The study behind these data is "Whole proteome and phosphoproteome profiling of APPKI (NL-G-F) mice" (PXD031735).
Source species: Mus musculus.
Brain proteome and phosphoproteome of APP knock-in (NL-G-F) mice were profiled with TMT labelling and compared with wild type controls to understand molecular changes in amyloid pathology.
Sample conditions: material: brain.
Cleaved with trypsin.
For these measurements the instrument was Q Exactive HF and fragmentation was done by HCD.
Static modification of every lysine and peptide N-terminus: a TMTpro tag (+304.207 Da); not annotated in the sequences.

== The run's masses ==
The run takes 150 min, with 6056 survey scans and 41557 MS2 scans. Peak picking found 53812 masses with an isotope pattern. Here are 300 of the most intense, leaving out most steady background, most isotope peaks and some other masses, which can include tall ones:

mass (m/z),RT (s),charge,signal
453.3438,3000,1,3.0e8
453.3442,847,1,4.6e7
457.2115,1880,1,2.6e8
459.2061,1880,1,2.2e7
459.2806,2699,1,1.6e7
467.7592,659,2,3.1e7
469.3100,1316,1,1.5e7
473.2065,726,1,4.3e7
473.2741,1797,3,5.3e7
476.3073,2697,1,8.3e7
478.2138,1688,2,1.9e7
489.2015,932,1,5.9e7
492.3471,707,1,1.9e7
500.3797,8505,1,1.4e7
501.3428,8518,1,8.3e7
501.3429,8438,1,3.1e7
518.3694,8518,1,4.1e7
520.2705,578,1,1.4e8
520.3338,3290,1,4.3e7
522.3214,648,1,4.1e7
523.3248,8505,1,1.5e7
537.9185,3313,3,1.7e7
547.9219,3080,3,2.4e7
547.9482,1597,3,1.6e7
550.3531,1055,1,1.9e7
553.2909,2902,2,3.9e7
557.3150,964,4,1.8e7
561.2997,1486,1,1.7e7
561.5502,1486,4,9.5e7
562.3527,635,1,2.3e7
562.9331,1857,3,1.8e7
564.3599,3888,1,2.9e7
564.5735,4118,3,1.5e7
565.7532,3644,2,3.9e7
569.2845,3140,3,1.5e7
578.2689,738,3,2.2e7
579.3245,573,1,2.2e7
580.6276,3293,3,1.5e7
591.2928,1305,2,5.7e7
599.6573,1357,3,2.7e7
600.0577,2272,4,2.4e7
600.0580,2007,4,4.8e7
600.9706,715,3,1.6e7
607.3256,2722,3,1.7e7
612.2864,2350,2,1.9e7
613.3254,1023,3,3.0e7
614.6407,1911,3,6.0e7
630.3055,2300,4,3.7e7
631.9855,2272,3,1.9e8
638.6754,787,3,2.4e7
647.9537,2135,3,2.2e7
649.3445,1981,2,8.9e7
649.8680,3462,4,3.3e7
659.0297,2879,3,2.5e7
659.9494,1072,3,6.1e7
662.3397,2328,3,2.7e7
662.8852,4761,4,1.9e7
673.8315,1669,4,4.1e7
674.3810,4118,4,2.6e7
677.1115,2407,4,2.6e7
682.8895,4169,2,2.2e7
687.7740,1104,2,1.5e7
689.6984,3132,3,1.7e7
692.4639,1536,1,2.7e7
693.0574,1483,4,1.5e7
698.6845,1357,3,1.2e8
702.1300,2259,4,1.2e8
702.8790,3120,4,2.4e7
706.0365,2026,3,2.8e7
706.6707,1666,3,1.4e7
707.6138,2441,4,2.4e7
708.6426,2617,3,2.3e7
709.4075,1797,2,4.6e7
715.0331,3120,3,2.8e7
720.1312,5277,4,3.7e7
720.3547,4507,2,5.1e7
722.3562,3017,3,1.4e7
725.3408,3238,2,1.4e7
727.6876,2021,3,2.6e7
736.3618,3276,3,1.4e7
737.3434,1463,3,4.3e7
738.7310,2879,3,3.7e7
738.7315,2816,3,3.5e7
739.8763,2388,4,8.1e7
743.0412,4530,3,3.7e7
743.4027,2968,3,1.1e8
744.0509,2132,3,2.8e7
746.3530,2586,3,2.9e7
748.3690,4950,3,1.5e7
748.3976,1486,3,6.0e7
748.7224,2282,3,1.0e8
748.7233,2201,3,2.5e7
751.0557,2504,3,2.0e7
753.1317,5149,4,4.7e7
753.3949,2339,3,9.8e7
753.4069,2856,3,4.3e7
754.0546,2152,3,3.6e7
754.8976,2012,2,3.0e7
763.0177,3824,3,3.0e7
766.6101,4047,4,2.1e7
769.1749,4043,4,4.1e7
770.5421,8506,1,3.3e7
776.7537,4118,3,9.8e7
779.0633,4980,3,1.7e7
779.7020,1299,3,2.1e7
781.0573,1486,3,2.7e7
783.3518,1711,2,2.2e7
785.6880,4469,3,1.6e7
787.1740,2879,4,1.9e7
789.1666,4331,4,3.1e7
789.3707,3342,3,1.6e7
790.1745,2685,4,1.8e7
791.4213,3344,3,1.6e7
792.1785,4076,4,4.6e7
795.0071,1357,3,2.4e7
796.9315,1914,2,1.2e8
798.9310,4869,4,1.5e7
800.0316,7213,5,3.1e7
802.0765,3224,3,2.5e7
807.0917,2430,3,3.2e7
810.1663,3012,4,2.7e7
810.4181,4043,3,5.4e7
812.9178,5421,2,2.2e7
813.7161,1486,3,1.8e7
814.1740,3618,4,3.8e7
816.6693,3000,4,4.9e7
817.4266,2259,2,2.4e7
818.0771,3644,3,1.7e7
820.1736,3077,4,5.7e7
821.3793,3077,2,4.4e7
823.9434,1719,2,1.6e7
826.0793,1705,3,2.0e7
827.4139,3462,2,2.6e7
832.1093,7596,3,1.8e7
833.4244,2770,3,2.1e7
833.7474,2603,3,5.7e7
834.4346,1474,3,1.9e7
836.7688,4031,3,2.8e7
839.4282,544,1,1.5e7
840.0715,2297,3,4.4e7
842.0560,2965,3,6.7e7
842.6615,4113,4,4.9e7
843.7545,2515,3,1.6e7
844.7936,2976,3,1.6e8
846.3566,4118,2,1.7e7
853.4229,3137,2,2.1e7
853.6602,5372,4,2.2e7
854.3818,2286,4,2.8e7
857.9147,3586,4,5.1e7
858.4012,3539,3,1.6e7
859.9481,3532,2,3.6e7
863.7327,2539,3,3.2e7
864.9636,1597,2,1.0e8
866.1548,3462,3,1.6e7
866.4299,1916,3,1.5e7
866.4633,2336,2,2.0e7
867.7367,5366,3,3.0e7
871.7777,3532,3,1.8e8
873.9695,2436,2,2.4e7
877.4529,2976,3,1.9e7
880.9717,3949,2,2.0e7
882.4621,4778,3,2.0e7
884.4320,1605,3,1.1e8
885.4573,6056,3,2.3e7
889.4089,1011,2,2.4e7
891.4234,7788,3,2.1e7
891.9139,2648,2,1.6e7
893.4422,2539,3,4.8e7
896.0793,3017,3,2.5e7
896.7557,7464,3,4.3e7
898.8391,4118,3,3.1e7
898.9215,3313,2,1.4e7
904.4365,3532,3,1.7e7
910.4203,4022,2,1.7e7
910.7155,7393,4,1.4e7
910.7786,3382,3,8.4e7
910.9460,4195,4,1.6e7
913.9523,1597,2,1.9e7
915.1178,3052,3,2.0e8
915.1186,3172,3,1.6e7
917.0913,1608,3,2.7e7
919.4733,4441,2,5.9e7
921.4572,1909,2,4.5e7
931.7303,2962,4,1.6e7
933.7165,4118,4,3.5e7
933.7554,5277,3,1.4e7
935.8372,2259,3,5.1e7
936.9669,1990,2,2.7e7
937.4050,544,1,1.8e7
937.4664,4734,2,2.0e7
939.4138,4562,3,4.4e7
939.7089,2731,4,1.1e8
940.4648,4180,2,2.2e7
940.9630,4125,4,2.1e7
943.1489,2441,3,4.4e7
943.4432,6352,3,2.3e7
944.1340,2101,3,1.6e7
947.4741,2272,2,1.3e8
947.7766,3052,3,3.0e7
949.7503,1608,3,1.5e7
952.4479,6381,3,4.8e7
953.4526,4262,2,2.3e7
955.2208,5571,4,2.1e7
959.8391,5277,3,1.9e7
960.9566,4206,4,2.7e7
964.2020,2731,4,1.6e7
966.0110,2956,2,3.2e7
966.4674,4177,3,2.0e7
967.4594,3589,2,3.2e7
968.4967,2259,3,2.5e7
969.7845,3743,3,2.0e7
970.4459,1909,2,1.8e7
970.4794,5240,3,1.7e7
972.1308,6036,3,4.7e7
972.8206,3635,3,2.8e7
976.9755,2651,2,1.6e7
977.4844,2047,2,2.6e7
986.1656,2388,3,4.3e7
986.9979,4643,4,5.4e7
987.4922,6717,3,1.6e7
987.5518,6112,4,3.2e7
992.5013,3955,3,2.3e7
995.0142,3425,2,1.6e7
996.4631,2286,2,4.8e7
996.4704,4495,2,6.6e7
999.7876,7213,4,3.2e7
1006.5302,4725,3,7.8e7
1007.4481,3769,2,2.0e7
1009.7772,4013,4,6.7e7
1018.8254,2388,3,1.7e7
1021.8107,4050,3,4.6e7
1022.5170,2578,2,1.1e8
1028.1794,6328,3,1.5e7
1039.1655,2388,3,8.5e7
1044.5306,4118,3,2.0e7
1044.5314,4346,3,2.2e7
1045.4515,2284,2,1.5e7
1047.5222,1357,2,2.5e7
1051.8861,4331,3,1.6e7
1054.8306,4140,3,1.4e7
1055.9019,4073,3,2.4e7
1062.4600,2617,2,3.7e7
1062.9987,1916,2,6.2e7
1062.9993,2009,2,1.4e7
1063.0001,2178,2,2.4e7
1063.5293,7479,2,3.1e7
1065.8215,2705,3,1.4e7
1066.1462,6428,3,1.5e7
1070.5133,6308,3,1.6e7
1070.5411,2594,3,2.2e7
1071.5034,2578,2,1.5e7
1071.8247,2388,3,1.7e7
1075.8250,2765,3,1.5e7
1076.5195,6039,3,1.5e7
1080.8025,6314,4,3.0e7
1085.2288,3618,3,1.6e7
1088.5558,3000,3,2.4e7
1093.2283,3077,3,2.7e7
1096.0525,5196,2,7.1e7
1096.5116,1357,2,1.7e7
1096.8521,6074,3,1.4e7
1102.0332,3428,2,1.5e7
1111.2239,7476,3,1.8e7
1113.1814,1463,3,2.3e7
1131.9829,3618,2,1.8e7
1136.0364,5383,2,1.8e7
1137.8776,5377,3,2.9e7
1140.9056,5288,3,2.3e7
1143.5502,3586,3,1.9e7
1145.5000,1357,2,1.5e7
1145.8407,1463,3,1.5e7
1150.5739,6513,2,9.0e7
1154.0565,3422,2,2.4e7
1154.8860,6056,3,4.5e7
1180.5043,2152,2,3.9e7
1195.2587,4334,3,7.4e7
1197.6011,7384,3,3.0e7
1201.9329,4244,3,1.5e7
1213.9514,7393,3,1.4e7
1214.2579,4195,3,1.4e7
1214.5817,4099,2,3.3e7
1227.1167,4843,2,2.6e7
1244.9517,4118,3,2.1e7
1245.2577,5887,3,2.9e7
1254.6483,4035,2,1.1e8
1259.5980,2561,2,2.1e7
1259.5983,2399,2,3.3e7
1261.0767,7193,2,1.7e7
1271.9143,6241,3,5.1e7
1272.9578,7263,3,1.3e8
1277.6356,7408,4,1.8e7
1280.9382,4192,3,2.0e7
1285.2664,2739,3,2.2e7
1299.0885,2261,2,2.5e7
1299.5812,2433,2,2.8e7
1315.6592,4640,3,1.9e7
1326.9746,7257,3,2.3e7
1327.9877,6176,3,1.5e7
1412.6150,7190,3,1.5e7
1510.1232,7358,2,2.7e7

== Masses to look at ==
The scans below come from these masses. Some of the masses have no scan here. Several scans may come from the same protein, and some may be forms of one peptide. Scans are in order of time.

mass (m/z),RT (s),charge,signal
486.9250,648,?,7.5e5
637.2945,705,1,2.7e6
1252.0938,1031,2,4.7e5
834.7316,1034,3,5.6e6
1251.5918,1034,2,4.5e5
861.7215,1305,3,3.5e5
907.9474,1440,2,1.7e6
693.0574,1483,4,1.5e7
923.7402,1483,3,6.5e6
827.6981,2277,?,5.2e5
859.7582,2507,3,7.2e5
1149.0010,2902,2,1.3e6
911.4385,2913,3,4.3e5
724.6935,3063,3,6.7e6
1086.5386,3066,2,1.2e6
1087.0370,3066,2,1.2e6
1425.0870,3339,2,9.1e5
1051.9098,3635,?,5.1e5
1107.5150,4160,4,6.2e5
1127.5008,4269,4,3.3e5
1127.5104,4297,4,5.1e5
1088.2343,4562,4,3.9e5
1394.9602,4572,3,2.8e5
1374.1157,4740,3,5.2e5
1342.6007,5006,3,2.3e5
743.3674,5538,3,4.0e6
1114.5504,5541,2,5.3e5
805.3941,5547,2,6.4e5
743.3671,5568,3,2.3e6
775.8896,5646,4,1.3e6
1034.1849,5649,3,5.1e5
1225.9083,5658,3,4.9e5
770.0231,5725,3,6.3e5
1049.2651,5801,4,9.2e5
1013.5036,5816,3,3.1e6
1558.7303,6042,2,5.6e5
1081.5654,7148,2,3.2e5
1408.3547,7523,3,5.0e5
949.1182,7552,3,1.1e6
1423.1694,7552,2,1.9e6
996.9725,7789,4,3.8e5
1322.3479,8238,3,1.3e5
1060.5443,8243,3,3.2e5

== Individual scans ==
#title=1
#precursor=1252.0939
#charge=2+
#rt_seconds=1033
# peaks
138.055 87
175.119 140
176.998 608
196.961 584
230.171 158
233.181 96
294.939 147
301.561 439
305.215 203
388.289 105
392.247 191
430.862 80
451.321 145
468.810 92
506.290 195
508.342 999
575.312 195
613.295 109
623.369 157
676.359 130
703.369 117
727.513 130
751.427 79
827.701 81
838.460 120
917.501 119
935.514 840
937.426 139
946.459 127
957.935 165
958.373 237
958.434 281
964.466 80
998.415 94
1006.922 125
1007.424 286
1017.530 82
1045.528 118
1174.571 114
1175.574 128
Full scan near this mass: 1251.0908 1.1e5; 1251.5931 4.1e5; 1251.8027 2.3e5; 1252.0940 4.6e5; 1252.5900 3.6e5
Fragment ions: 451.321 = y1, 508.342 = y2, 623.369 = y3, 751.427 = y4, 838.460 = y5, 935.514 = y6, 392.247 = b1, 506.290 = b2, 917.501 = y6-H2O, 575.312 = b3-H3PO4, 703.369 = b4-H3PO4, 946.459 = b6-H3PO4, 1045.528 = b7-H3PO4, 1174.571 = b8-H3PO4, 305.215 = tag ion, 1175.574 = b8-H3PO4 iso1
Matches:
1. SNS(ph)QENVEASHPSQDGK via the M+1 peak (very high)
Source protein: Amyloid-beta A4 precursor protein-binding family A member 1 (Apba1, B2RUJ5)

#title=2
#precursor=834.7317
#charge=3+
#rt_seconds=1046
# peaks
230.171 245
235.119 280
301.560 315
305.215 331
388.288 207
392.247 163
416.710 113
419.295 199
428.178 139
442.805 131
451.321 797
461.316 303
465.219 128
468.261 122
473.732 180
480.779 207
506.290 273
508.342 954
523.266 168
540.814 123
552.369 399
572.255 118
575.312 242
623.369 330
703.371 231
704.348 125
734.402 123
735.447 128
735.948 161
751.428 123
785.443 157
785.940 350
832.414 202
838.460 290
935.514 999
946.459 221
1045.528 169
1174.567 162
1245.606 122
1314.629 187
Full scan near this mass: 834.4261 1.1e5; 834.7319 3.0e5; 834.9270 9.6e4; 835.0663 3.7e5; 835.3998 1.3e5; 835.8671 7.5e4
Fragment ions: 451.321 = y1, 508.342 = y2, 623.369 = y3, 751.428 = y4, 838.460 = y5, 935.514 = y6, 468.261 = y6^2, 392.247 = b1, 506.290 = b2, 734.402 = y4-NH3, 575.312 = b3-H3PO4, 703.371 = b4-H3PO4, 832.414 = b5-H3PO4, 946.459 = b6-H3PO4, 1045.528 = b7-H3PO4, 1174.567 = b8-H3PO4, 1245.606 = b9-H3PO4, 235.119 = HP internal, 428.178 = PSQD internal, 305.215 = tag ion
Matches:
1. SNS(ph)QENVEASHPSQDGK (high)
Source protein: Amyloid-beta A4 precursor protein-binding family A member 1 (Apba1, B2RUJ5)

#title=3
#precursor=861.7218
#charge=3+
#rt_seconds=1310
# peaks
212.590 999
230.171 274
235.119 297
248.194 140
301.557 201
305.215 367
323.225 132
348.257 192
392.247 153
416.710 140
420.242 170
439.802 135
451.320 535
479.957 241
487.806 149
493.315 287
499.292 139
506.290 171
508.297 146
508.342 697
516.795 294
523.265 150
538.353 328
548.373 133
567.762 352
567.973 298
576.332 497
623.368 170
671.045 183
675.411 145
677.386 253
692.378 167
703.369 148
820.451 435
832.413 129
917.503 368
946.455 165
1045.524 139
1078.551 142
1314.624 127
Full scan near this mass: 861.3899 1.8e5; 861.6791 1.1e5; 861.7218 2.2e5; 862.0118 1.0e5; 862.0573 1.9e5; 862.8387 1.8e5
Fragment ions: 451.320 = y1, 508.342 = y2, 623.368 = y3, 392.247 = b1, 506.290 = b2, 820.451 = y5-H3PO4, 917.503 = y6-H3PO4, 567.762 = y7-H2O^2, 703.369 = b4-H3PO4, 832.413 = b5-H3PO4, 946.455 = b6-H3PO4, 1045.524 = b7-H3PO4, 305.215 = tag ion
Matches:
1. SNS(ph)QENVEASHPS(ph)QDGK via the M+1 peak (very high)
Source protein: Amyloid-beta A4 precursor protein-binding family A member 1 (Apba1, B2RUJ5)

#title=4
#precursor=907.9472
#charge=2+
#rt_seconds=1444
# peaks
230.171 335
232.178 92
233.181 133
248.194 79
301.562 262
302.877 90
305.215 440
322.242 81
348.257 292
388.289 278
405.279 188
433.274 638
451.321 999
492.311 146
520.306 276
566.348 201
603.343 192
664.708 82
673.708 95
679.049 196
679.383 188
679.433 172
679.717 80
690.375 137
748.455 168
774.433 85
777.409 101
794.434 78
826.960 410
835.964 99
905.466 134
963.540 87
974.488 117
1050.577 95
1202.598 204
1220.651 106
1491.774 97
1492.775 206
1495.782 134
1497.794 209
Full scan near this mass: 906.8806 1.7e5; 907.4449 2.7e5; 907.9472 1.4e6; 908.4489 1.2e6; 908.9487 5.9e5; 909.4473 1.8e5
Fragment ions: 451.321 = y1, 566.348 = y2, 679.433 = y3, 974.488 = y5, 433.274 = b1, 520.306 = b2, 748.455 = y4-H3PO4, 963.540 = y6-H3PO4, 1050.577 = y7-H3PO4, 603.343 = b3-CH4SO, 690.375 = b4-CH4SO, 777.409 = b5-CH4SO, 905.466 = b6-CH4SO, 405.279 = a1, 492.311 = a2, 305.215 = tag ion
Matches:
1. QSM(ox)SSQS(ph)LDK (high)
Source protein: Amyloid-beta A4 precursor protein-binding family A member 1 (Apba1, B2RUJ5)

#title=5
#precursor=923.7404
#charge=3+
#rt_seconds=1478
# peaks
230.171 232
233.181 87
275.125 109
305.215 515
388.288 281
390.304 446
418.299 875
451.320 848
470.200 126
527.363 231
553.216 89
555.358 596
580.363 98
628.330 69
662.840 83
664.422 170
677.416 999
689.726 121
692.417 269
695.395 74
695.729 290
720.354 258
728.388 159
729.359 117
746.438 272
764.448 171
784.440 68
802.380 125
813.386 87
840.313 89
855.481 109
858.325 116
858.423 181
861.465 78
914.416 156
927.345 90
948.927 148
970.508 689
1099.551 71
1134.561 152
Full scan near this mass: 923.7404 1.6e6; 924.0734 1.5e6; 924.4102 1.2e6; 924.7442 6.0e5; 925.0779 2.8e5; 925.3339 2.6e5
Fragment ions: 451.320 = y1, 580.363 = y2, 677.416 = y3, 418.299 = b1, 555.358 = b2, 692.417 = b3, 855.481 = b4, 970.508 = b5, 1099.551 = b6, 628.330 = b7^2, 746.438 = y4-H3PO4, 861.465 = y5-H3PO4, 1134.561 = y8-H3PO4, 662.840 = b8-H3PO4^2, 720.354 = b9-H3PO4^2, 813.386 = b11-H3PO4^2, 914.416 = b13-H3PO4^2, 390.304 = a1, 527.363 = a2, 664.422 = a3, 275.125 = HH internal, 553.216 = HHYD internal, 305.215 = tag ion
Matches:
1. LHHYDERS(ph)DGESDS(ph)PEK (high)
Source protein: Amyloid-beta A4 precursor protein-binding family A member 1 (Apba1, B2RUJ5)

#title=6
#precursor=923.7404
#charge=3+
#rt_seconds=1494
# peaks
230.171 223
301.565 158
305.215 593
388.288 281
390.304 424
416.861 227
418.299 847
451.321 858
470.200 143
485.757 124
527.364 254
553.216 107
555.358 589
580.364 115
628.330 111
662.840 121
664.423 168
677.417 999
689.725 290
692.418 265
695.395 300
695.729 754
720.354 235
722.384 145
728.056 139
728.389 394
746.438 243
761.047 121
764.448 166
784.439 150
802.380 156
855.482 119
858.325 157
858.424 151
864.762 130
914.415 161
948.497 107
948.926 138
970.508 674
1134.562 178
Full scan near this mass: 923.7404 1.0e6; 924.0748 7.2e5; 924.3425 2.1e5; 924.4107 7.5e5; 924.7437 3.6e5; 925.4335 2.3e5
Same precursor as scan 5 and at about the same time. Recurring here: that scan's b2, b3, b4, b5, b7^2, y1, y2 and y3.
Fragment ions: 451.321 = y1, 580.364 = y2, 677.417 = y3, 418.299 = b1, 555.358 = b2, 692.418 = b3, 855.482 = b4, 970.508 = b5, 485.757 = b5^2, 628.330 = b7^2, 746.438 = y4-H3PO4, 948.497 = y6-H3PO4, 1134.562 = y8-H3PO4, 662.840 = b8-H3PO4^2, 720.354 = b9-H3PO4^2, 914.415 = b13-H3PO4^2, 390.304 = a1, 527.364 = a2, 664.423 = a3, 553.216 = HHYD internal, 305.215 = tag ion
Matches:
1. LHHYDERS(ph)DGESDS(ph)PEK (high)
2. LHHYDERS(ph)DGES(ph)DSPEK (very low)
The site of the modification is ambiguous.
Source protein: Amyloid-beta A4 precursor protein-binding family A member 1 (Apba1, B2RUJ5)

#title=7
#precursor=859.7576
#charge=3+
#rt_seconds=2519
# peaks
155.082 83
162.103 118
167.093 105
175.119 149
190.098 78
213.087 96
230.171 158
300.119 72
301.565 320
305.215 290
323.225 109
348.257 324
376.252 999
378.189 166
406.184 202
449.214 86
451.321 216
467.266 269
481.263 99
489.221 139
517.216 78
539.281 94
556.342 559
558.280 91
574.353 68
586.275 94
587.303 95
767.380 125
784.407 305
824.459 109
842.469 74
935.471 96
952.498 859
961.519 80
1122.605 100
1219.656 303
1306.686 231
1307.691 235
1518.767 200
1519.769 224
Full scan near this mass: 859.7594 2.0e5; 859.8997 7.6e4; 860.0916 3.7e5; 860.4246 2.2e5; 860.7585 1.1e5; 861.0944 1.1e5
Fragment ions: 175.119 = y1, 784.407 = y7, 952.498 = y9, 1122.605 = y11, 1219.656 = y12, 1306.686 = y13, 1518.767 = y15, 376.252 = b1, 767.380 = y7-NH3, 935.471 = y9-NH3, 556.342 = b3-H3PO4, 824.459 = b7-H3PO4, 961.519 = b8-H3PO4, 481.263 = b8-H3PO4^2, 587.303 = b10-H3PO4^2, 348.257 = a1, 155.082 = PG internal, 213.087 = PD internal, 300.119 = PDS internal, 406.184 = PGGGH internal, 305.215 = tag ion, 1307.691 = y13 iso1, 1519.769 = y15 iso1
Matches:
1. APT(ph)PGGGHPDSPGLPAPAGQQQR (high)
Source protein: Amyloid-beta A4 precursor protein-binding family A member 1 (Apba1, B2RUJ5)

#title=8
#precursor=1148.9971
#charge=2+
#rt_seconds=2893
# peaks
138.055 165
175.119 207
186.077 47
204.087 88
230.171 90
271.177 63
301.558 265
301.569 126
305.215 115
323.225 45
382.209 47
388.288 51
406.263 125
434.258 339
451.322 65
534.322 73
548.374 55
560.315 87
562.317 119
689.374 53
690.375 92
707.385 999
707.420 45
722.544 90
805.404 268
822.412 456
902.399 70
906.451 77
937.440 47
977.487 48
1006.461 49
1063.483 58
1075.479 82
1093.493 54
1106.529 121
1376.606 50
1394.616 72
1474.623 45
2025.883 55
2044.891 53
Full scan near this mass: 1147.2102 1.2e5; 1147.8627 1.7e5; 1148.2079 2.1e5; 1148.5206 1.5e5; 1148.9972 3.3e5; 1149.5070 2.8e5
Fragment ions: 175.119 = y1, 560.315 = y5, 707.385 = y6, 822.412 = y7, 937.440 = y8, 434.258 = b1, 562.317 = b2, 690.375 = b3, 805.404 = b4, 906.451 = b5, 977.487 = b6, 1106.529 = b7, 271.177 = y2-NH3, 689.374 = y6-H2O, 1006.461 = y9-H3PO4, 1093.493 = y10-H3PO4, 1394.616 = y13-H3PO4, 406.263 = a1, 534.322 = a2, 305.215 = tag ion
Matches:
1. EQQDTAESS(ph)DDFGSQLR (high)
2. EQQDTAES(ph)SDDFGSQLR (very low)
The site of the modification is ambiguous.
Source protein: Protein bassoon (Bsn, O88737)

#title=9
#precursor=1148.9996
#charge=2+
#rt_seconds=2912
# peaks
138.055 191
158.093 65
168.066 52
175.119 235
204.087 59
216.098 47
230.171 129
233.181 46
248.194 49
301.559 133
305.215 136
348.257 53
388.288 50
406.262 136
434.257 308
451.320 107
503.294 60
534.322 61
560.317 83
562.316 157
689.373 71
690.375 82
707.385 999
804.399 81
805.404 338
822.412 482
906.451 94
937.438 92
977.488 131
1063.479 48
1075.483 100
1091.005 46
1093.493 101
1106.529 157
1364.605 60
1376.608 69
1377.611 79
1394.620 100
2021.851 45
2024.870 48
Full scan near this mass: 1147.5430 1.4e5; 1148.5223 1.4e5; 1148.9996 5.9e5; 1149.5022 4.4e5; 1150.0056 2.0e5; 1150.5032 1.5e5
Same precursor as scan 8 and at about the same time. Shared peaks include scan 8's b5, b6, b7, y1, y5, y6, y7 and y8.
Fragment ions: 175.119 = y1, 503.294 = y4, 560.317 = y5, 707.385 = y6, 822.412 = y7, 937.438 = y8, 434.257 = b1, 562.316 = b2, 690.375 = b3, 805.404 = b4, 906.451 = b5, 977.488 = b6, 1106.529 = b7, 158.093 = y1-NH3, 689.373 = y6-H2O, 804.399 = y7-H2O, 1093.493 = y10-H3PO4, 1394.620 = y13-H3PO4, 1377.611 = b10-H3PO4, 406.262 = a1, 534.322 = a2, 216.098 = SQ internal, 305.215 = tag ion
Matches:
1. EQQDTAESS(ph)DDFGSQLR (moderate)
2. EQQDTAES(ph)SDDFGSQLR (very low)
The site of the modification is ambiguous.
Source protein: Protein bassoon (Bsn, O88737)

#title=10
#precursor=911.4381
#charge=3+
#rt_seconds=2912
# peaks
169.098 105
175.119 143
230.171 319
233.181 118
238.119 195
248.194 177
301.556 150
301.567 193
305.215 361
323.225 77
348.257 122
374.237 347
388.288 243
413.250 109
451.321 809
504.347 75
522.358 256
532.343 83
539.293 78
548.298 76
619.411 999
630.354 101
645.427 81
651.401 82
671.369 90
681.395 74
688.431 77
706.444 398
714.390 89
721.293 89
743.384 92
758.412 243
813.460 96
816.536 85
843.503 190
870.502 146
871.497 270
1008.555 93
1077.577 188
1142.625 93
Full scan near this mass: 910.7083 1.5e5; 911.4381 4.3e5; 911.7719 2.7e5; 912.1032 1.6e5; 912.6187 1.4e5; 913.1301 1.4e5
Fragment ions: 451.321 = y1, 522.358 = y2, 619.411 = y3, 706.444 = y4, 843.503 = y5, 504.347 = y2-H2O, 688.431 = y4-H2O, 413.250 = y5-H2O^2, 681.395 = y11-H3PO4^2, 630.354 = b3-H3PO4, 758.412 = b4-H3PO4, 871.497 = b5-H3PO4, 1008.555 = b6-H3PO4, 169.098 = PA internal, 305.215 = tag ion
Matches:
1. S(ph)QQQLHS(ph)PALS(ph)PAHSPAK (high)
2. S(ph)QQQLHS(ph)PALSPAHS(ph)PAK (very low)
The site of the modification is ambiguous.
Source protein: Protein bassoon (Bsn, O88737)

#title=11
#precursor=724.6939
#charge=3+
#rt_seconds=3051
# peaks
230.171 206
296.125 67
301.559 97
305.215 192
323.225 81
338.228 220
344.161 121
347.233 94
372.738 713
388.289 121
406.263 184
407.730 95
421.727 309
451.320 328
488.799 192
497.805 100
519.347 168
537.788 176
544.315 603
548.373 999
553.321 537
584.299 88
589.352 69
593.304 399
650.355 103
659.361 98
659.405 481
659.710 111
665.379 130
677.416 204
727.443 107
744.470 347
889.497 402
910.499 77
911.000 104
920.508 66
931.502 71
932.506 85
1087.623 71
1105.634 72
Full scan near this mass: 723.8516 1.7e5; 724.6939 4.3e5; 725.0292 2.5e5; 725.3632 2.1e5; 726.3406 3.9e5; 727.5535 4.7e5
Fragment ions: 451.320 = y1, 548.373 = y2, 677.416 = y3, 889.497 = y5, 406.263 = b1, 519.347 = b2, 338.228 = b3^2, 421.727 = b4^2, 659.405 = y3-H2O, 744.470 = b4-H3PO4, 372.738 = b4-H3PO4^2, 593.304 = b7-H3PO4^2, 305.215 = tag ion
Matches:
1. TIRS(ph)PYT(ph)PDEPK (high)
2. TIRS(ph)PY(ph)TPDEPK (very low)
The site of the modification is ambiguous.
Source protein: Amyloid-beta A4 precursor protein-binding family A member 1 (Apba1, B2RUJ5)

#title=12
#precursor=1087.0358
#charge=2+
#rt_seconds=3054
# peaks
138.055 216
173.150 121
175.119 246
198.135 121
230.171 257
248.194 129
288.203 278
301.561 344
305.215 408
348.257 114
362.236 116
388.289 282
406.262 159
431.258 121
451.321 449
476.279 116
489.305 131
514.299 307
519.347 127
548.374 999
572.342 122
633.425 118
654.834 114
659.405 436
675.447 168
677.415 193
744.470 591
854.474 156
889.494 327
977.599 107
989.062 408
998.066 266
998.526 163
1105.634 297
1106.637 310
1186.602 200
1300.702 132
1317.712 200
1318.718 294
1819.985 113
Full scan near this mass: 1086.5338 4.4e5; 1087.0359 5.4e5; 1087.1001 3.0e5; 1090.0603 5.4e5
Fragment ions: 451.321 = y1, 548.374 = y2, 677.415 = y3, 889.494 = y5, 406.262 = b1, 519.347 = b2, 675.447 = b3, 659.405 = y3-H2O, 744.470 = b4-H3PO4, 305.215 = tag ion
Matches:
1. TIRS(ph)PYT(ph)PDEPK via the M+1 peak (low)
2. TIRS(ph)PY(ph)TPDEPK via the M+1 peak (very low)
3. TIRSPY(ph)T(ph)PDEPK via the M+1 peak (very low)
The site of the modification is ambiguous.
Source protein: Amyloid-beta A4 precursor protein-binding family A member 1 (Apba1, B2RUJ5)

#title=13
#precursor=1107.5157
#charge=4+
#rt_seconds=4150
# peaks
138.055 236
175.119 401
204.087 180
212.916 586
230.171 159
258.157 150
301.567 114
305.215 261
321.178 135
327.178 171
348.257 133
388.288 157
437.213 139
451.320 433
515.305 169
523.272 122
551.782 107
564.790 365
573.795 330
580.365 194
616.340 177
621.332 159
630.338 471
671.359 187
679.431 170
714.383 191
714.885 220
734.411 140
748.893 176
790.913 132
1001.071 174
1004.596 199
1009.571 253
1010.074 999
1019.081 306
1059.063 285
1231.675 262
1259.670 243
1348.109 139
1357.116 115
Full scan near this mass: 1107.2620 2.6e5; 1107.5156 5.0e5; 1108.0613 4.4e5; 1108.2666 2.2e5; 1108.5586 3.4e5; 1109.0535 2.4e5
Fragment ions: 175.119 = y1, 515.305 = y4, 258.157 = y4^2, 734.411 = b4, 523.272 = b7^2, 573.795 = b8^2, 1259.670 = b9, 630.338 = b9^2, 714.383 = b11^2, 671.359 = y6-H3PO4, 437.213 = y8-H3PO4^2, 564.790 = b8-H2O^2, 621.332 = b9-H2O^2, 748.893 = b12-H2O^2, 1231.675 = a9, 305.215 = tag ion, 714.885 = b11^2 iso1
Matches:
1. SRGEHSSTLPASTPSYTSGTSPTSLSSLEEDSDSS(ph)PSRR via the M+2 peak (low)
2. SRGEHSSTLPASTPSYTSGTSPTSLSSLEEDSDS(ph)SPSRR via the M+2 peak (very low)
The site of the modification is ambiguous.
Source protein: Protein bassoon (Bsn, O88737), if the peptide is right

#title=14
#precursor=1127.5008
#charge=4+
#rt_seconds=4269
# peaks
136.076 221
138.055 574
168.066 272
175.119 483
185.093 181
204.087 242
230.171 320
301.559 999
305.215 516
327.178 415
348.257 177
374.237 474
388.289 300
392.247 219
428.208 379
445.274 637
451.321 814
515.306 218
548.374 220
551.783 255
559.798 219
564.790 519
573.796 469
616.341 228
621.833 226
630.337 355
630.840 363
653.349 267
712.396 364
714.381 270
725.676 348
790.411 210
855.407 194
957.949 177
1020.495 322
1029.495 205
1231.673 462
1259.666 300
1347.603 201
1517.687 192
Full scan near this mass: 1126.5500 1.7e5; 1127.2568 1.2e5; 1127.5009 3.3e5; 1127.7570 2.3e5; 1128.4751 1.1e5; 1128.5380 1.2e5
Fragment ions: no assignments
Matches: not identified

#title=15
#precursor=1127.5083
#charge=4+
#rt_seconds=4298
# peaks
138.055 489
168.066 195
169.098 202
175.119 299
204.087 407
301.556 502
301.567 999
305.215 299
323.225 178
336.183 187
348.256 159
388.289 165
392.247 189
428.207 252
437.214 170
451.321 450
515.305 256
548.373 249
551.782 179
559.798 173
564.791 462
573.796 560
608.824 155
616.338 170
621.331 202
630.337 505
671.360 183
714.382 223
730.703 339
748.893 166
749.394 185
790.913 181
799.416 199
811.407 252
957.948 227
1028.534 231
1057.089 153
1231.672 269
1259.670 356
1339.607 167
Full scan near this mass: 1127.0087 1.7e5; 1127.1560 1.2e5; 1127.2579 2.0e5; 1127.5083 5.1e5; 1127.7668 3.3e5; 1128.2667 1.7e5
Fragment ions: 175.119 = y1, 515.305 = y4, 392.247 = b1, 573.796 = b8^2, 1259.670 = b9, 630.337 = b9^2, 714.382 = b11^2, 671.360 = y6-H3PO4, 336.183 = y6-H3PO4^2, 437.214 = y8-H3PO4^2, 564.791 = b8-H2O^2, 621.331 = b9-H2O^2, 748.893 = b12-H2O^2, 799.416 = b13-H2O^2, 1231.672 = a9, 305.215 = tag ion, 749.394 = b12-H2O^2 iso1
Matches:
1. SRGEHSSTLPASTPSYTSGTS(ph)PTSLSSLEEDSDSS(ph)PSRR via the M+2 peak (low)
2. SRGEHSSTLPASTPSYTSGTS(ph)PTSLSSLEEDSDS(ph)SPSRR via the M+2 peak (very low)
3. SRGEHSSTLPASTPSYTSGT(ph)SPTSLSSLEEDSDSS(ph)PSRR via the M+2 peak (very low)
The site of the modification is ambiguous.
Source protein: Protein bassoon (Bsn, O88737), if the peptide is right

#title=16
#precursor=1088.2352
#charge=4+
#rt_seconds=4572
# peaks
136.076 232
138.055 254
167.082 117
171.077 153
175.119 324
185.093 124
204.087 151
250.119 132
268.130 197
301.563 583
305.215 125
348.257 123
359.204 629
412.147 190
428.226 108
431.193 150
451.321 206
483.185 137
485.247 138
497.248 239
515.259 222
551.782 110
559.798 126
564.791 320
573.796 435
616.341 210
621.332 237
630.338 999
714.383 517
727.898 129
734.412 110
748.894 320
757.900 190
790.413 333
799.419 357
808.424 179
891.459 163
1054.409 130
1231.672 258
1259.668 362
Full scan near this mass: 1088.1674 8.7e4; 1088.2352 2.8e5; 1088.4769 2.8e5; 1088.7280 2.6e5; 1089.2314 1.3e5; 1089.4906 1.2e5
Fragment ions: 175.119 = y1, 359.204 = y3, 734.412 = b4, 573.796 = b8^2, 1259.668 = b9, 630.338 = b9^2, 714.383 = b11^2, 757.900 = b12^2, 428.226 = y4-H3PO4, 515.259 = y5-H3PO4, 564.791 = b8-H2O^2, 621.332 = b9-H2O^2, 748.894 = b12-H2O^2, 799.419 = b13-H3PO4^2, 891.459 = b15-H3PO4^2, 1231.672 = a9, 167.082 = PS-H2O internal, 185.093 = PS internal, 136.076 = imm Y, 305.215 = tag ion
Matches:
1. SRGEHSSTLPAST(ph)PSYTSGTSPTSLSSLEEDSDSS(ph)PSR via the M+1 peak (very low)
2. SRGEHSSTLPASTPS(ph)YTSGTSPTSLSSLEEDSDSS(ph)PSR via the M+1 peak (very low)
3. SRGEHSSTLPASTPSYTSGTS(ph)PTSLSSLEEDSDSS(ph)PSR via the M+1 peak (very low)
4. SRGEHSSTLPAS(ph)TPSYTSGTSPTSLSSLEEDSDSS(ph)PSR via the M+1 peak (very low)
The site of the modification is ambiguous.
Source protein: Protein bassoon (Bsn, O88737), if the peptide is right

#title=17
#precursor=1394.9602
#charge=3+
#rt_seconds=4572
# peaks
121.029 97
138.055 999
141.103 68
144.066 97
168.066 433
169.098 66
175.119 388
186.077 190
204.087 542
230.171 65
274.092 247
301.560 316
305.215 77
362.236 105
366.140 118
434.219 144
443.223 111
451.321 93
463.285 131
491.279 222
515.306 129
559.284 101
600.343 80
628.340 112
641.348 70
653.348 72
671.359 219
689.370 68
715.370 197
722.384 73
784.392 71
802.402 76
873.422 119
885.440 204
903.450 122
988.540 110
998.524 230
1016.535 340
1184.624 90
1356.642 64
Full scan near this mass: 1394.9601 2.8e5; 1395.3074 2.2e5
Fragment ions: 175.119 = y1, 515.306 = y4, 362.236 = b1, 491.279 = b2, 628.340 = b3, 715.370 = b4, 802.402 = b5, 903.450 = b6, 1016.535 = b7, 1184.624 = b9, 671.359 = y6-H3PO4, 873.422 = y8-H3PO4, 784.392 = b5-H2O, 885.440 = b6-H2O, 443.223 = b6-H2O^2, 998.524 = b7-H2O, 463.285 = a2, 600.343 = a3, 988.540 = a7, 141.103 = PA-CO internal, 169.098 = PA internal, 305.215 = tag ion
Matches:
1. GEHSSTLPASTPSYTSGTSPTSLSSLEEDSDSS(ph)PSRR via the M+1 peak (low)
2. GEHSSTLPASTPSYTSGTSPTSLSSLEEDS(ph)DSSPSRR via the M+1 peak (very low)
3. GEHSSTLPASTPSYTSGTSPTSLSSLEEDSDS(ph)SPSRR via the M+1 peak (very low)
The site of the modification is ambiguous.
Source protein: Protein bassoon (Bsn, O88737), if the peptide is right

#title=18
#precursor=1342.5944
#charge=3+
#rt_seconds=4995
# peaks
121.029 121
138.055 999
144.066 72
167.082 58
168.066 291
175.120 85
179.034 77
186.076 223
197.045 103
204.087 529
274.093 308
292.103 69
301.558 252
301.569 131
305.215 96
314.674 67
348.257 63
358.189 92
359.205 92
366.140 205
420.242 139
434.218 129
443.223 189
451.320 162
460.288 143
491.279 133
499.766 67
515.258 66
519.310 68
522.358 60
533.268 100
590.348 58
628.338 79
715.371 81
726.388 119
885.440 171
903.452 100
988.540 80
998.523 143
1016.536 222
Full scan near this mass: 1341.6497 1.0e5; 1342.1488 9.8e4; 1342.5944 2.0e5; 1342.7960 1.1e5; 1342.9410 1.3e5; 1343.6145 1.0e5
Fragment ions: no assignments
Matches: unidentified

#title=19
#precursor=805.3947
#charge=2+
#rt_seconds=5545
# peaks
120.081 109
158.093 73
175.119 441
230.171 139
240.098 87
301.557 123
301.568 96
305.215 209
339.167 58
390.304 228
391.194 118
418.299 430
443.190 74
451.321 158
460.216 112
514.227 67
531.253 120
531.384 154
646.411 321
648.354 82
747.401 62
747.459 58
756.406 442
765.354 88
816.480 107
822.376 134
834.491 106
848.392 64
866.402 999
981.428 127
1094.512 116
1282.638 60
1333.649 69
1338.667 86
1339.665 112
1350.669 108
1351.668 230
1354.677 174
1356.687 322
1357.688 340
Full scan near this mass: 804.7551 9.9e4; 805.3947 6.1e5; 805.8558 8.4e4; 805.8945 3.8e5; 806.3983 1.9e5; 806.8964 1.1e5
Fragment ions: 175.119 = y1, 391.194 = y3, 418.299 = b1, 531.384 = b2, 646.411 = b3, 747.459 = b4, 834.491 = b5, 158.093 = y1-NH3, 460.216 = y4-H3PO4, 531.253 = y5-H3PO4, 765.354 = y7-H3PO4, 866.402 = y8-H3PO4, 981.428 = y9-H3PO4, 1094.512 = y10-H3PO4, 816.480 = b5-H2O, 390.304 = a1, 756.406 = prec-H3PO4^2, 120.081 = imm F, 305.215 = tag ion
Matches:
1. LLDTSFAS(ph)SER (high)
Source protein: Protein bassoon (Bsn, O88737)

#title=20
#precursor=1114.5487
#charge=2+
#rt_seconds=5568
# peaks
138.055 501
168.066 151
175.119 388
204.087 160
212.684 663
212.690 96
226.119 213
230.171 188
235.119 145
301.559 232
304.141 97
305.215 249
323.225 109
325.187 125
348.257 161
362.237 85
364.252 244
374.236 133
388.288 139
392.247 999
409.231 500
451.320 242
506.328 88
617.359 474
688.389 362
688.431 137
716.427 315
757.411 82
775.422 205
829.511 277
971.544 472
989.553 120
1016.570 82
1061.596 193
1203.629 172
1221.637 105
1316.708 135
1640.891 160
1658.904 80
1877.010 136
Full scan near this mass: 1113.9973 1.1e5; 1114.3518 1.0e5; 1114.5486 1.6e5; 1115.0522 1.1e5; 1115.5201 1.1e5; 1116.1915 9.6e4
Fragment ions: 175.119 = y1, 409.231 = y3, 392.247 = b1, 617.359 = b3, 716.427 = b4, 829.511 = b5, 688.389 = y6-H3PO4, 775.422 = y7-H3PO4, 971.544 = y9-H3PO4, 1061.596 = b7-H3PO4, 364.252 = a1, 688.431 = a4, 226.119 = PQ internal, 235.119 = PH internal, 325.187 = PQV internal, 305.215 = tag ion
Matches:
1. SPQVLYS(ph)PVSPLS(ph)PHR (very high)
Source protein: Protein bassoon (Bsn, O88737)

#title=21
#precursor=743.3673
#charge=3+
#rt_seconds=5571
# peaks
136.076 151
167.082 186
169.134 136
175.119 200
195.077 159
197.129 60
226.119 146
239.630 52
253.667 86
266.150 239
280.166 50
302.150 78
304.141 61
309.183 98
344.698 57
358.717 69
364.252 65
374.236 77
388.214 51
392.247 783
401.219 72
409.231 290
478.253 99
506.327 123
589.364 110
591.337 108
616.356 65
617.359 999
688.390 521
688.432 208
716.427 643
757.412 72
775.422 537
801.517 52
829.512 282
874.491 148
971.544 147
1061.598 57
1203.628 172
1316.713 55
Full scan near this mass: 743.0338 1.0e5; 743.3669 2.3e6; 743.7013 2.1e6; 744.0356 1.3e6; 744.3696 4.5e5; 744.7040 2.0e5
Same neutral mass as scan 20, in a different charge state and at about the same time. Shared peaks include scan 20's b1, b3, b4, b5, y1 and y3.
Fragment ions: 175.119 = y1, 409.231 = y3, 392.247 = b1, 617.359 = b3, 716.427 = b4, 829.512 = b5, 478.253 = y4-H3PO4, 239.630 = y4-H3PO4^2, 591.337 = y5-H3PO4, 688.390 = y6-H3PO4, 344.698 = y6-H3PO4^2, 775.422 = y7-H3PO4, 388.214 = y7-H3PO4^2, 874.491 = y8-H3PO4, 971.544 = y9-H3PO4, 1061.598 = b7-H3PO4, 364.252 = a1, 589.364 = a3, 688.432 = a4, 801.517 = a5, 169.134 = PV-CO internal, 197.129 = PV internal, 226.119 = PQ internal, 136.076 = imm Y
Matches:
1. SPQVLYS(ph)PVSPLS(ph)PHR (very high)
Source protein: Protein bassoon (Bsn, O88737)

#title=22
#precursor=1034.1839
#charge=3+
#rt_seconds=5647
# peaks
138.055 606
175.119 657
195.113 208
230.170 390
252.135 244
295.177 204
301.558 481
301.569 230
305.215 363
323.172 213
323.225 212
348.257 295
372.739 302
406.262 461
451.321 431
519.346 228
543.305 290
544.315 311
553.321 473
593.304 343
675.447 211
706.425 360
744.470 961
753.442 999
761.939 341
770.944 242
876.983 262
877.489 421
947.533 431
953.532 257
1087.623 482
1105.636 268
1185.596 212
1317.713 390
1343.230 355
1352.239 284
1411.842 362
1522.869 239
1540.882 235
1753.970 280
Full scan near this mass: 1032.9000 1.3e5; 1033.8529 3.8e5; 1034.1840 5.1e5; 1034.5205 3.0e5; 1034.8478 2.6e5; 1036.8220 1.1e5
Fragment ions: 175.119 = y1, 406.262 = b1, 519.346 = b2, 675.447 = b3, 543.305 = y4-CH4SO, 753.442 = y6-CH4SO, 1411.842 = y9-CH4SO, 1540.882 = y10-CH4SO, 744.470 = b4-H3PO4, 372.739 = b4-H3PO4^2, 1185.596 = b7-H3PO4, 593.304 = b7-H3PO4^2, 305.215 = tag ion
Matches:
1. TIRS(ph)PYT(ph)PDEPKEPIWVM(ox)R via the M+1 peak (moderate)
2. TIRS(ph)PY(ph)TPDEPKEPIWVM(ox)R via the M+1 peak (very low)
The site of the modification is ambiguous.
Source protein: Amyloid-beta A4 precursor protein-binding family A member 1 (Apba1, B2RUJ5)

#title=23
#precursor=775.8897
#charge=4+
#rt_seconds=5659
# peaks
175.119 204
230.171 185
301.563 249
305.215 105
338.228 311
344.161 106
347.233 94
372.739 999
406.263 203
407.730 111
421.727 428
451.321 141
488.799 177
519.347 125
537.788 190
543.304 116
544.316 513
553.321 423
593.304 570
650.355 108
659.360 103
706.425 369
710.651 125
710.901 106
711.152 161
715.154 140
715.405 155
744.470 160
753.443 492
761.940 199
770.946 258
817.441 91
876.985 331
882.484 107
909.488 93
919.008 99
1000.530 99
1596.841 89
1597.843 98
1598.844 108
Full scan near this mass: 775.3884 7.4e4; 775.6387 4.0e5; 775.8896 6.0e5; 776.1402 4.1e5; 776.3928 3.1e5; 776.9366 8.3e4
Fragment ions: 175.119 = y1, 817.441 = y6, 406.263 = b1, 519.347 = b2, 338.228 = b3^2, 421.727 = b4^2, 543.304 = y4-CH4SO, 753.443 = y6-CH4SO, 882.484 = y7-CH4SO, 744.470 = b4-H3PO4, 372.739 = b4-H3PO4^2, 593.304 = b7-H3PO4^2, 1000.530 = PDEPKE internal, 305.215 = tag ion
Matches:
1. TIRS(ph)PYT(ph)PDEPKEPIWVM(ox)R via the M+1 peak (high)
2. TIRS(ph)PY(ph)TPDEPKEPIWVM(ox)R via the M+1 peak (very low)
The site of the modification is ambiguous.
Source protein: Amyloid-beta A4 precursor protein-binding family A member 1 (Apba1, B2RUJ5)

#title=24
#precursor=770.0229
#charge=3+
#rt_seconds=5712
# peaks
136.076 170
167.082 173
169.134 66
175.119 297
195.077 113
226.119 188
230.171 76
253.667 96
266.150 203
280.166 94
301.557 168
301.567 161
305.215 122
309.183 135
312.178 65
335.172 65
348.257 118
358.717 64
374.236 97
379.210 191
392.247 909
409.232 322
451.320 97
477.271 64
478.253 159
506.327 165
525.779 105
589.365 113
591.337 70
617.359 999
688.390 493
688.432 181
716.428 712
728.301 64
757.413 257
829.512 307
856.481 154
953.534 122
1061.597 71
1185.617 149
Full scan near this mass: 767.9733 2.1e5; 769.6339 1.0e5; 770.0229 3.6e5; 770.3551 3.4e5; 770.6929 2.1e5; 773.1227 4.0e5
Relative to scan 20, this peptide measures about 79.96 Da heavier. Recurring here: that scan's b1, b3, b4, b5, y1 and y3.
Fragment ions: 175.119 = y1, 312.178 = y2, 409.232 = y3, 392.247 = b1, 617.359 = b3, 716.428 = b4, 829.512 = b5, 478.253 = y4-H3PO4, 591.337 = y5-H3PO4, 688.390 = y6-H3PO4, 1061.597 = b7-H3PO4, 589.365 = a3, 688.432 = a4, 226.119 = PQ internal, 136.076 = imm Y, 305.215 = tag ion
Matches:
1. SPQVLYS(ph)PVS(ph)PLS(ph)PHR (high)
Source protein: Protein bassoon (Bsn, O88737)

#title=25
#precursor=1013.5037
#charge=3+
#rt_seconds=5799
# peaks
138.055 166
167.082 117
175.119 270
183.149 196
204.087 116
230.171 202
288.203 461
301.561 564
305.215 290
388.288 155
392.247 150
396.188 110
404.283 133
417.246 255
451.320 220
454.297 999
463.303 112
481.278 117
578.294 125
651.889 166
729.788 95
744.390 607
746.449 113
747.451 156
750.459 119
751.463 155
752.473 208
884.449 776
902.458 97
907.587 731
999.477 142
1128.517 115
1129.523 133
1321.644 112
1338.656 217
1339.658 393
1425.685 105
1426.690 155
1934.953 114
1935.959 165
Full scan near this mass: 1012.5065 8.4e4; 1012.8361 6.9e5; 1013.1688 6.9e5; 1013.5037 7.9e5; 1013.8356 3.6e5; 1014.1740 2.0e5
Fragment ions: 175.119 = y1, 288.203 = y2, 417.246 = y3, 744.390 = y6, 392.247 = b1, 884.449 = y8-H3PO4, 999.477 = y9-H3PO4, 1128.517 = y10-H3PO4, 1338.656 = y12-H3PO4, 1425.685 = y13-H3PO4, 907.587 = b3-H3PO4, 454.297 = b3-H3PO4^2, 651.889 = b7-H3PO4^2, 396.188 = PPSN internal, 305.215 = tag ion, 1129.523 = y10-H3PO4 iso1, 1339.658 = y12-H3PO4 iso1, 1426.690 = y13-H3PO4 iso1
Matches:
1. SKT(ph)PPSNLSPIEDAS(ph)PTEELR via the M+2 peak (moderate)
Source protein: Protein bassoon (Bsn, O88737), if the peptide is right

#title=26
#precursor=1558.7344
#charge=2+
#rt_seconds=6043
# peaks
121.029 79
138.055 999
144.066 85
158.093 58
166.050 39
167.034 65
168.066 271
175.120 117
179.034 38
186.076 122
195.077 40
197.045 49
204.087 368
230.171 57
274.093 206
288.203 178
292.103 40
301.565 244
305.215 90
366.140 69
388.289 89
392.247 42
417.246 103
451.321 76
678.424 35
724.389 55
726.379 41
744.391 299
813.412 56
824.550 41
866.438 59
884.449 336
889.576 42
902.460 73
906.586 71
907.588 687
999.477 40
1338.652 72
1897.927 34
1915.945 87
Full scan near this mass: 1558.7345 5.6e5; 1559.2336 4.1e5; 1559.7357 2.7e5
Fragment ions: 175.120 = y1, 288.203 = y2, 417.246 = y3, 744.391 = y6, 392.247 = b1, 824.550 = b2, 158.093 = y1-NH3, 726.379 = y6-H2O, 813.412 = y7-H3PO4, 884.449 = y8-H3PO4, 999.477 = y9-H3PO4, 1338.652 = y12-H3PO4, 907.588 = b3-H3PO4, 305.215 = tag ion
Matches:
1. SKT(ph)PPSNLS(ph)PIEDAS(ph)PTEELR (moderate)
2. SKT(ph)PPS(ph)NLSPIEDAS(ph)PTEELR (very low)
3. SKTPPS(ph)NLS(ph)PIEDAS(ph)PTEELR (very low)
The site of the modification is ambiguous.
Source protein: Protein bassoon (Bsn, O88737)

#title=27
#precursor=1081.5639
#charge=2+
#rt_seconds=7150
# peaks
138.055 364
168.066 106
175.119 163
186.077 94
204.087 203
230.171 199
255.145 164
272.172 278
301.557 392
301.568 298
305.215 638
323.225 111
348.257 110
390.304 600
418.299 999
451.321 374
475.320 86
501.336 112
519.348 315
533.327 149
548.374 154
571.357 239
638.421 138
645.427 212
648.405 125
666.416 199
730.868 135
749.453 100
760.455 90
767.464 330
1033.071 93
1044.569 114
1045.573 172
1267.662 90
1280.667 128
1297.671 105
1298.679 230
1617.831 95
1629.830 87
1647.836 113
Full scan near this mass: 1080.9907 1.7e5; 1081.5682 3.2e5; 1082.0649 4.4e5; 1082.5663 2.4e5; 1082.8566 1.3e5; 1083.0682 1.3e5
Fragment ions: 175.119 = y1, 272.172 = y2, 571.357 = y5, 1044.569 = y10, 418.299 = b1, 519.348 = b2, 666.416 = b3, 767.464 = b4, 255.145 = y2-NH3, 1297.671 = y13-H3PO4, 501.336 = b2-H2O, 648.405 = b3-H2O, 749.453 = b4-H2O, 390.304 = a1, 638.421 = a3, 305.215 = tag ion
Matches:
1. ITFTPSS(ph)GISSEVTVPR (low)
2. ITFTPS(ph)SGISSEVTVPR (low)
The site of the modification is ambiguous.
Source protein: Tenascin-R (Tnr, Q8BYI9)

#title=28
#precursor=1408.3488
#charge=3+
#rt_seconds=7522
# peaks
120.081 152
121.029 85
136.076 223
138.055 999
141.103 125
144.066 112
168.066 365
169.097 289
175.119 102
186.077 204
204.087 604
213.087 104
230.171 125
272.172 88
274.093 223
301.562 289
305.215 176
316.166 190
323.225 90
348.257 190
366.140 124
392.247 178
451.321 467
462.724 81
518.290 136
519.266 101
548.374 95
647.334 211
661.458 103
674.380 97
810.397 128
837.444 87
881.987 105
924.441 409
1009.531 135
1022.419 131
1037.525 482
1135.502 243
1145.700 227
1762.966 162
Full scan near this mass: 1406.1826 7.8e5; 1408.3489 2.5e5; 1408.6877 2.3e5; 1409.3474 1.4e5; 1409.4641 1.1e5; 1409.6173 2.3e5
Fragment ions: 451.321 = y1, 661.458 = y3, 1145.700 = y8, 1762.966 = y15, 881.987 = y15^2, 392.247 = b1, 1022.419 = b6, 1135.502 = b7, 518.290 = b3-H3PO4, 647.334 = b4-H3PO4, 810.397 = b5-H3PO4, 924.441 = b6-H3PO4, 1037.525 = b7-H3PO4, 316.166 = PAF internal, 120.081 = imm F, 136.076 = imm Y, 305.215 = tag ion
Matches:
1. SGS(ph)EYNLPAFMSLYSPTETPSGSSTTPSSGRPLK via the M+1 peak (high)
Source protein: Protein bassoon (Bsn, O88737)

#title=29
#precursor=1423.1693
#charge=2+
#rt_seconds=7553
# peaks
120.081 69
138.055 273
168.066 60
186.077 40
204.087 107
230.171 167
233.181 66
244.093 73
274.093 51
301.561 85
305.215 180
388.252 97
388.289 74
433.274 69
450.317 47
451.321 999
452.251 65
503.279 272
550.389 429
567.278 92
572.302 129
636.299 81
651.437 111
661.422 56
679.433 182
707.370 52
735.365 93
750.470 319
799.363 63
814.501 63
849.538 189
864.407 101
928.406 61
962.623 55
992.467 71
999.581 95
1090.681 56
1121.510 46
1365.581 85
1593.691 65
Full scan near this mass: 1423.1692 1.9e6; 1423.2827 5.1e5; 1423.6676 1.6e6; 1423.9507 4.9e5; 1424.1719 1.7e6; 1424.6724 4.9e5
Fragment ions: 451.321 = y1, 550.389 = y2, 679.433 = y3, 750.470 = y4, 849.538 = y5, 962.623 = y6, 1090.681 = y7, 452.251 = b1, 567.278 = b2, 661.422 = y3-H2O, 503.279 = b2-CH4SO, 636.299 = b3-H3PO4, 799.363 = b4-H3PO4, 928.406 = b5-H3PO4, 244.093 = DQ internal, 305.215 = tag ion
Matches:
1. M(ox)DS(ph)YEQEEDIDQIVAEVK (very high)
Source protein: Amyloid-beta A4 precursor protein-binding family A member 1 (Apba1, B2RUJ5)

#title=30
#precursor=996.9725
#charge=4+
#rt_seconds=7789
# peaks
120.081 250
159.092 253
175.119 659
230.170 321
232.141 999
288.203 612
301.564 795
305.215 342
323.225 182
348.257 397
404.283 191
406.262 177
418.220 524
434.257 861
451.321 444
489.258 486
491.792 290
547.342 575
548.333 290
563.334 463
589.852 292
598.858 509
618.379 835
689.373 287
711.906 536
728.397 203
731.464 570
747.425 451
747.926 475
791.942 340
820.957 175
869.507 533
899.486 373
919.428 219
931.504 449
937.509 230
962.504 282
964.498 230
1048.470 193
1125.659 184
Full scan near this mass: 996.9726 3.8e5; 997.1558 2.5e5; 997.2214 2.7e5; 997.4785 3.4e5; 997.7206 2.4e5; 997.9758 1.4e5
Fragment ions: 175.119 = y1, 232.141 = y2, 418.220 = y3, 489.258 = y4, 689.373 = y6, 919.428 = y8, 1048.470 = y9, 491.792 = b6^2, 548.333 = b7^2, 598.858 = b8^2, 711.906 = b10^2, 747.425 = b11^2, 820.957 = b12^2, 589.852 = b8-H2O^2, 120.081 = imm F, 159.092 = imm W, 305.215 = tag ion, 747.926 = b11^2 iso1
Matches:
1. RPHSLSITPEAFDS(ph)DEELGDILEEDDSLAWGR via the M+1 peak (high)
Source protein: Protein bassoon (Bsn, O88737)

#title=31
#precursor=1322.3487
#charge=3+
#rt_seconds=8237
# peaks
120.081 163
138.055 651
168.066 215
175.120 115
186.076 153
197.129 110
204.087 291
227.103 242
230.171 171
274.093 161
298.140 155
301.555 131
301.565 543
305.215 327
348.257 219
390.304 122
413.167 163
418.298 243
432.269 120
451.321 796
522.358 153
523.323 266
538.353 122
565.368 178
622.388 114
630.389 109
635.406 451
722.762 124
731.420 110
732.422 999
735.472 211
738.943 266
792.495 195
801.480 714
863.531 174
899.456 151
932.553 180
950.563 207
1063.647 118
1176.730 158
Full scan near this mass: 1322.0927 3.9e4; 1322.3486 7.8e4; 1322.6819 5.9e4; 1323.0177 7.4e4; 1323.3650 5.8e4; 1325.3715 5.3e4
Fragment ions: 451.321 = y1, 538.353 = y2, 635.406 = y3, 899.456 = y5, 418.298 = b1, 565.368 = b2, 622.388 = b3, 735.472 = b4, 792.495 = b5, 863.531 = b6, 950.563 = b7, 1063.647 = b8, 1176.730 = b9, 801.480 = y5-H3PO4, 932.553 = b7-H2O, 390.304 = a1, 227.103 = PE internal, 298.140 = PEA internal, 413.167 = PEAD internal, 120.081 = imm F, 305.215 = tag ion
Matches:
1. LFGLGASLLTQASTLM(ox)SVQPEADTQGQPS(ph)PSK via the M+1 peak (moderate)
Source protein: Protein bassoon (Bsn, O88737), if the peptide is right

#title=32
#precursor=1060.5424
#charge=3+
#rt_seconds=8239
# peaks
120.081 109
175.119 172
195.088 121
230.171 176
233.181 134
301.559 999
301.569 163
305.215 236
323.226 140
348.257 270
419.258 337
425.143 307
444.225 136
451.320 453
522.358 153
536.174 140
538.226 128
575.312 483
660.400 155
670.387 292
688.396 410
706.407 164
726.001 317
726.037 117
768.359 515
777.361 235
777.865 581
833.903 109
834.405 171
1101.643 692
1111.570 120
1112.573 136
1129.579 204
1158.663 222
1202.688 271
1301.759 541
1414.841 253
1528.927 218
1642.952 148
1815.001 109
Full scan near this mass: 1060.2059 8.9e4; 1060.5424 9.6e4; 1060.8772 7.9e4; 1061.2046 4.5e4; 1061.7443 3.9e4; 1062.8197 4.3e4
Fragment ions: 175.119 = y1, 1101.643 = y10, 1202.688 = y11, 1301.759 = y12, 1414.841 = y13, 1642.952 = y15, 1815.001 = y17, 419.258 = b1, 706.407 = b4, 575.312 = b3-H2O, 688.396 = b4-H2O, 1129.579 = b8-H3PO4, 777.361 = b12-H3PO4^2, 833.903 = b13-H3PO4^2, 1112.573 = b18-H3PO4^2, 195.088 = HG internal, 425.143 = HGDD internal, 444.225 = PFAQ internal, 120.081 = imm F, 305.215 = tag ion, 777.865 = b12-H3PO4^2 iso1, 834.405 = b13-H3PO4^2 iso1
Matches:
1. NSSLPS(ph)EQHGDDLIVTPFAQVLASLR via the M+1 peak (low)
2. NS(ph)SLPSEQHGDDLIVTPFAQVLASLR via the M+1 peak (very low)
3. NSS(ph)LPSEQHGDDLIVTPFAQVLASLR via the M+1 peak (very low)
The site of the modification is ambiguous.
Source protein: Phosphodiesterase (Pde4b, Q8VBU5)

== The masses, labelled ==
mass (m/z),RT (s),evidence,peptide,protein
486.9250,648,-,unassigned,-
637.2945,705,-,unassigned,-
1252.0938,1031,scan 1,SNS(ph)QENVEASHPSQDGK via the M+1 peak,Apba1
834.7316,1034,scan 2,SNS(ph)QENVEASHPSQDGK,Apba1
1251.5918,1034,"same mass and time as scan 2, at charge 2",SNS(ph)QENVEASHPSQDGK,Apba1
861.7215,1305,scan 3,SNS(ph)QENVEASHPS(ph)QDGK via the M+1 peak,Apba1
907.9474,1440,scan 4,QSM(ox)SSQS(ph)LDK,Apba1
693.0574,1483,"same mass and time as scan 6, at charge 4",LHHYDERS(ph)DGESDS(ph)PEK (site uncertain),Apba1
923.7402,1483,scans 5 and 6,LHHYDERS(ph)DGESDS(ph)PEK,Apba1
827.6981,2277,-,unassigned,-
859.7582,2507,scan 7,APT(ph)PGGGHPDSPGLPAPAGQQQR,Apba1
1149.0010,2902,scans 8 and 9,EQQDTAESS(ph)DDFGSQLR (site uncertain),Bsn
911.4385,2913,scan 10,S(ph)QQQLHS(ph)PALS(ph)PAHSPAK (site uncertain),Bsn
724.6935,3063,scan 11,TIRS(ph)PYT(ph)PDEPK (site uncertain),Apba1
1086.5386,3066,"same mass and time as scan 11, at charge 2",TIRS(ph)PYT(ph)PDEPK (site uncertain),Apba1
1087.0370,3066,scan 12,TIRS(ph)PYT(ph)PDEPK via the M+1 peak (site uncertain),Apba1
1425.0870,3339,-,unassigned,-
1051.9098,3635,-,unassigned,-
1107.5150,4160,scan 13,SRGEHSSTLPASTPSYTSGTSPTSLSSLEEDSDSS(ph)PSRR via the M+2 peak (uncertain),"Bsn, if the peptide is right"
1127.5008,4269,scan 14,unassigned,-
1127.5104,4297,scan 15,SRGEHSSTLPASTPSYTSGTS(ph)PTSLSSLEEDSDSS(ph)PSRR via the M+2 peak (only a guess),"Bsn, if the peptide is right"
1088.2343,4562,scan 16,SRGEHSSTLPAST(ph)PSYTSGTSPTSLSSLEEDSDSS(ph)PSR via the M+1 peak (only a guess),"Bsn, if the peptide is right"
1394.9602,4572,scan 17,GEHSSTLPASTPSYTSGTSPTSLSSLEEDSDSS(ph)PSRR via the M+1 peak (uncertain),"Bsn, if the peptide is right"
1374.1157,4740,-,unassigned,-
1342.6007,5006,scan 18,unassigned,-
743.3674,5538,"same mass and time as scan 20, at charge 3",SPQVLYS(ph)PVSPLS(ph)PHR,Bsn
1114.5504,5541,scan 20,SPQVLYS(ph)PVSPLS(ph)PHR,Bsn
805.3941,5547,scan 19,LLDTSFAS(ph)SER,Bsn
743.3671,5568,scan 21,SPQVLYS(ph)PVSPLS(ph)PHR,Bsn
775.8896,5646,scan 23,TIRS(ph)PYT(ph)PDEPKEPIWVM(ox)R via the M+1 peak (site uncertain),Apba1
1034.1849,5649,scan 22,TIRS(ph)PYT(ph)PDEPKEPIWVM(ox)R via the M+1 peak (site uncertain),Apba1
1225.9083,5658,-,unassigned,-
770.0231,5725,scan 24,SPQVLYS(ph)PVS(ph)PLS(ph)PHR,Bsn
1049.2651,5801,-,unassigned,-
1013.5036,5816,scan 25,SKT(ph)PPSNLSPIEDAS(ph)PTEELR via the M+2 peak (uncertain),"Bsn, if the peptide is right"
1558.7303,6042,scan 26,SKT(ph)PPSNLS(ph)PIEDAS(ph)PTEELR (site uncertain),Bsn
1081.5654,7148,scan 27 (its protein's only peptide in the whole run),ITFTPSS(ph)GISSEVTVPR (site uncertain),Tnr (rests on one peptide)
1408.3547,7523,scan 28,SGS(ph)EYNLPAFMSLYSPTETPSGSSTTPSSGRPLK via the M+1 peak,Bsn
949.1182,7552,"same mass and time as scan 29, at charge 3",M(ox)DS(ph)YEQEEDIDQIVAEVK,Apba1
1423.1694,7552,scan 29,M(ox)DS(ph)YEQEEDIDQIVAEVK,Apba1
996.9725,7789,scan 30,RPHSLSITPEAFDS(ph)DEELGDILEEDDSLAWGR via the M+1 peak,Bsn
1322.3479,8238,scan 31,LFGLGASLLTQASTLM(ox)SVQPEADTQGQPS(ph)PSK via the M+1 peak (uncertain),"Bsn, if the peptide is right"
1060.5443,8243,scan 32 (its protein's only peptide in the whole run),NSSLPS(ph)EQHGDDLIVTPFAQVLASLR via the M+1 peak (site uncertain),Pde4b (rests on one peptide)

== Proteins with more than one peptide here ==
- Scans 1, 2, 3, 4, 5, 6, 7, 11, 12, 22, 23 and 29: 7 peptides of Amyloid-beta A4 precursor protein-binding family A member 1 (Apba1, B2RUJ5). These scans cover residues 239-255, 265-292, 307-329, 369-387 and 571-587 of its 842 residues.
- Scans 8, 9, 10, 19, 20, 21, 24, 26, 28 and 30: 7 peptides of Protein bassoon (Bsn, O88737). These scans cover residues 235-252, 776-807, 810-826, 1100-1120, 1159-1192 and 2799-2825 of its 3942 residues. Scans 13, 15, 16, 17, 25 and 31 may belong here too.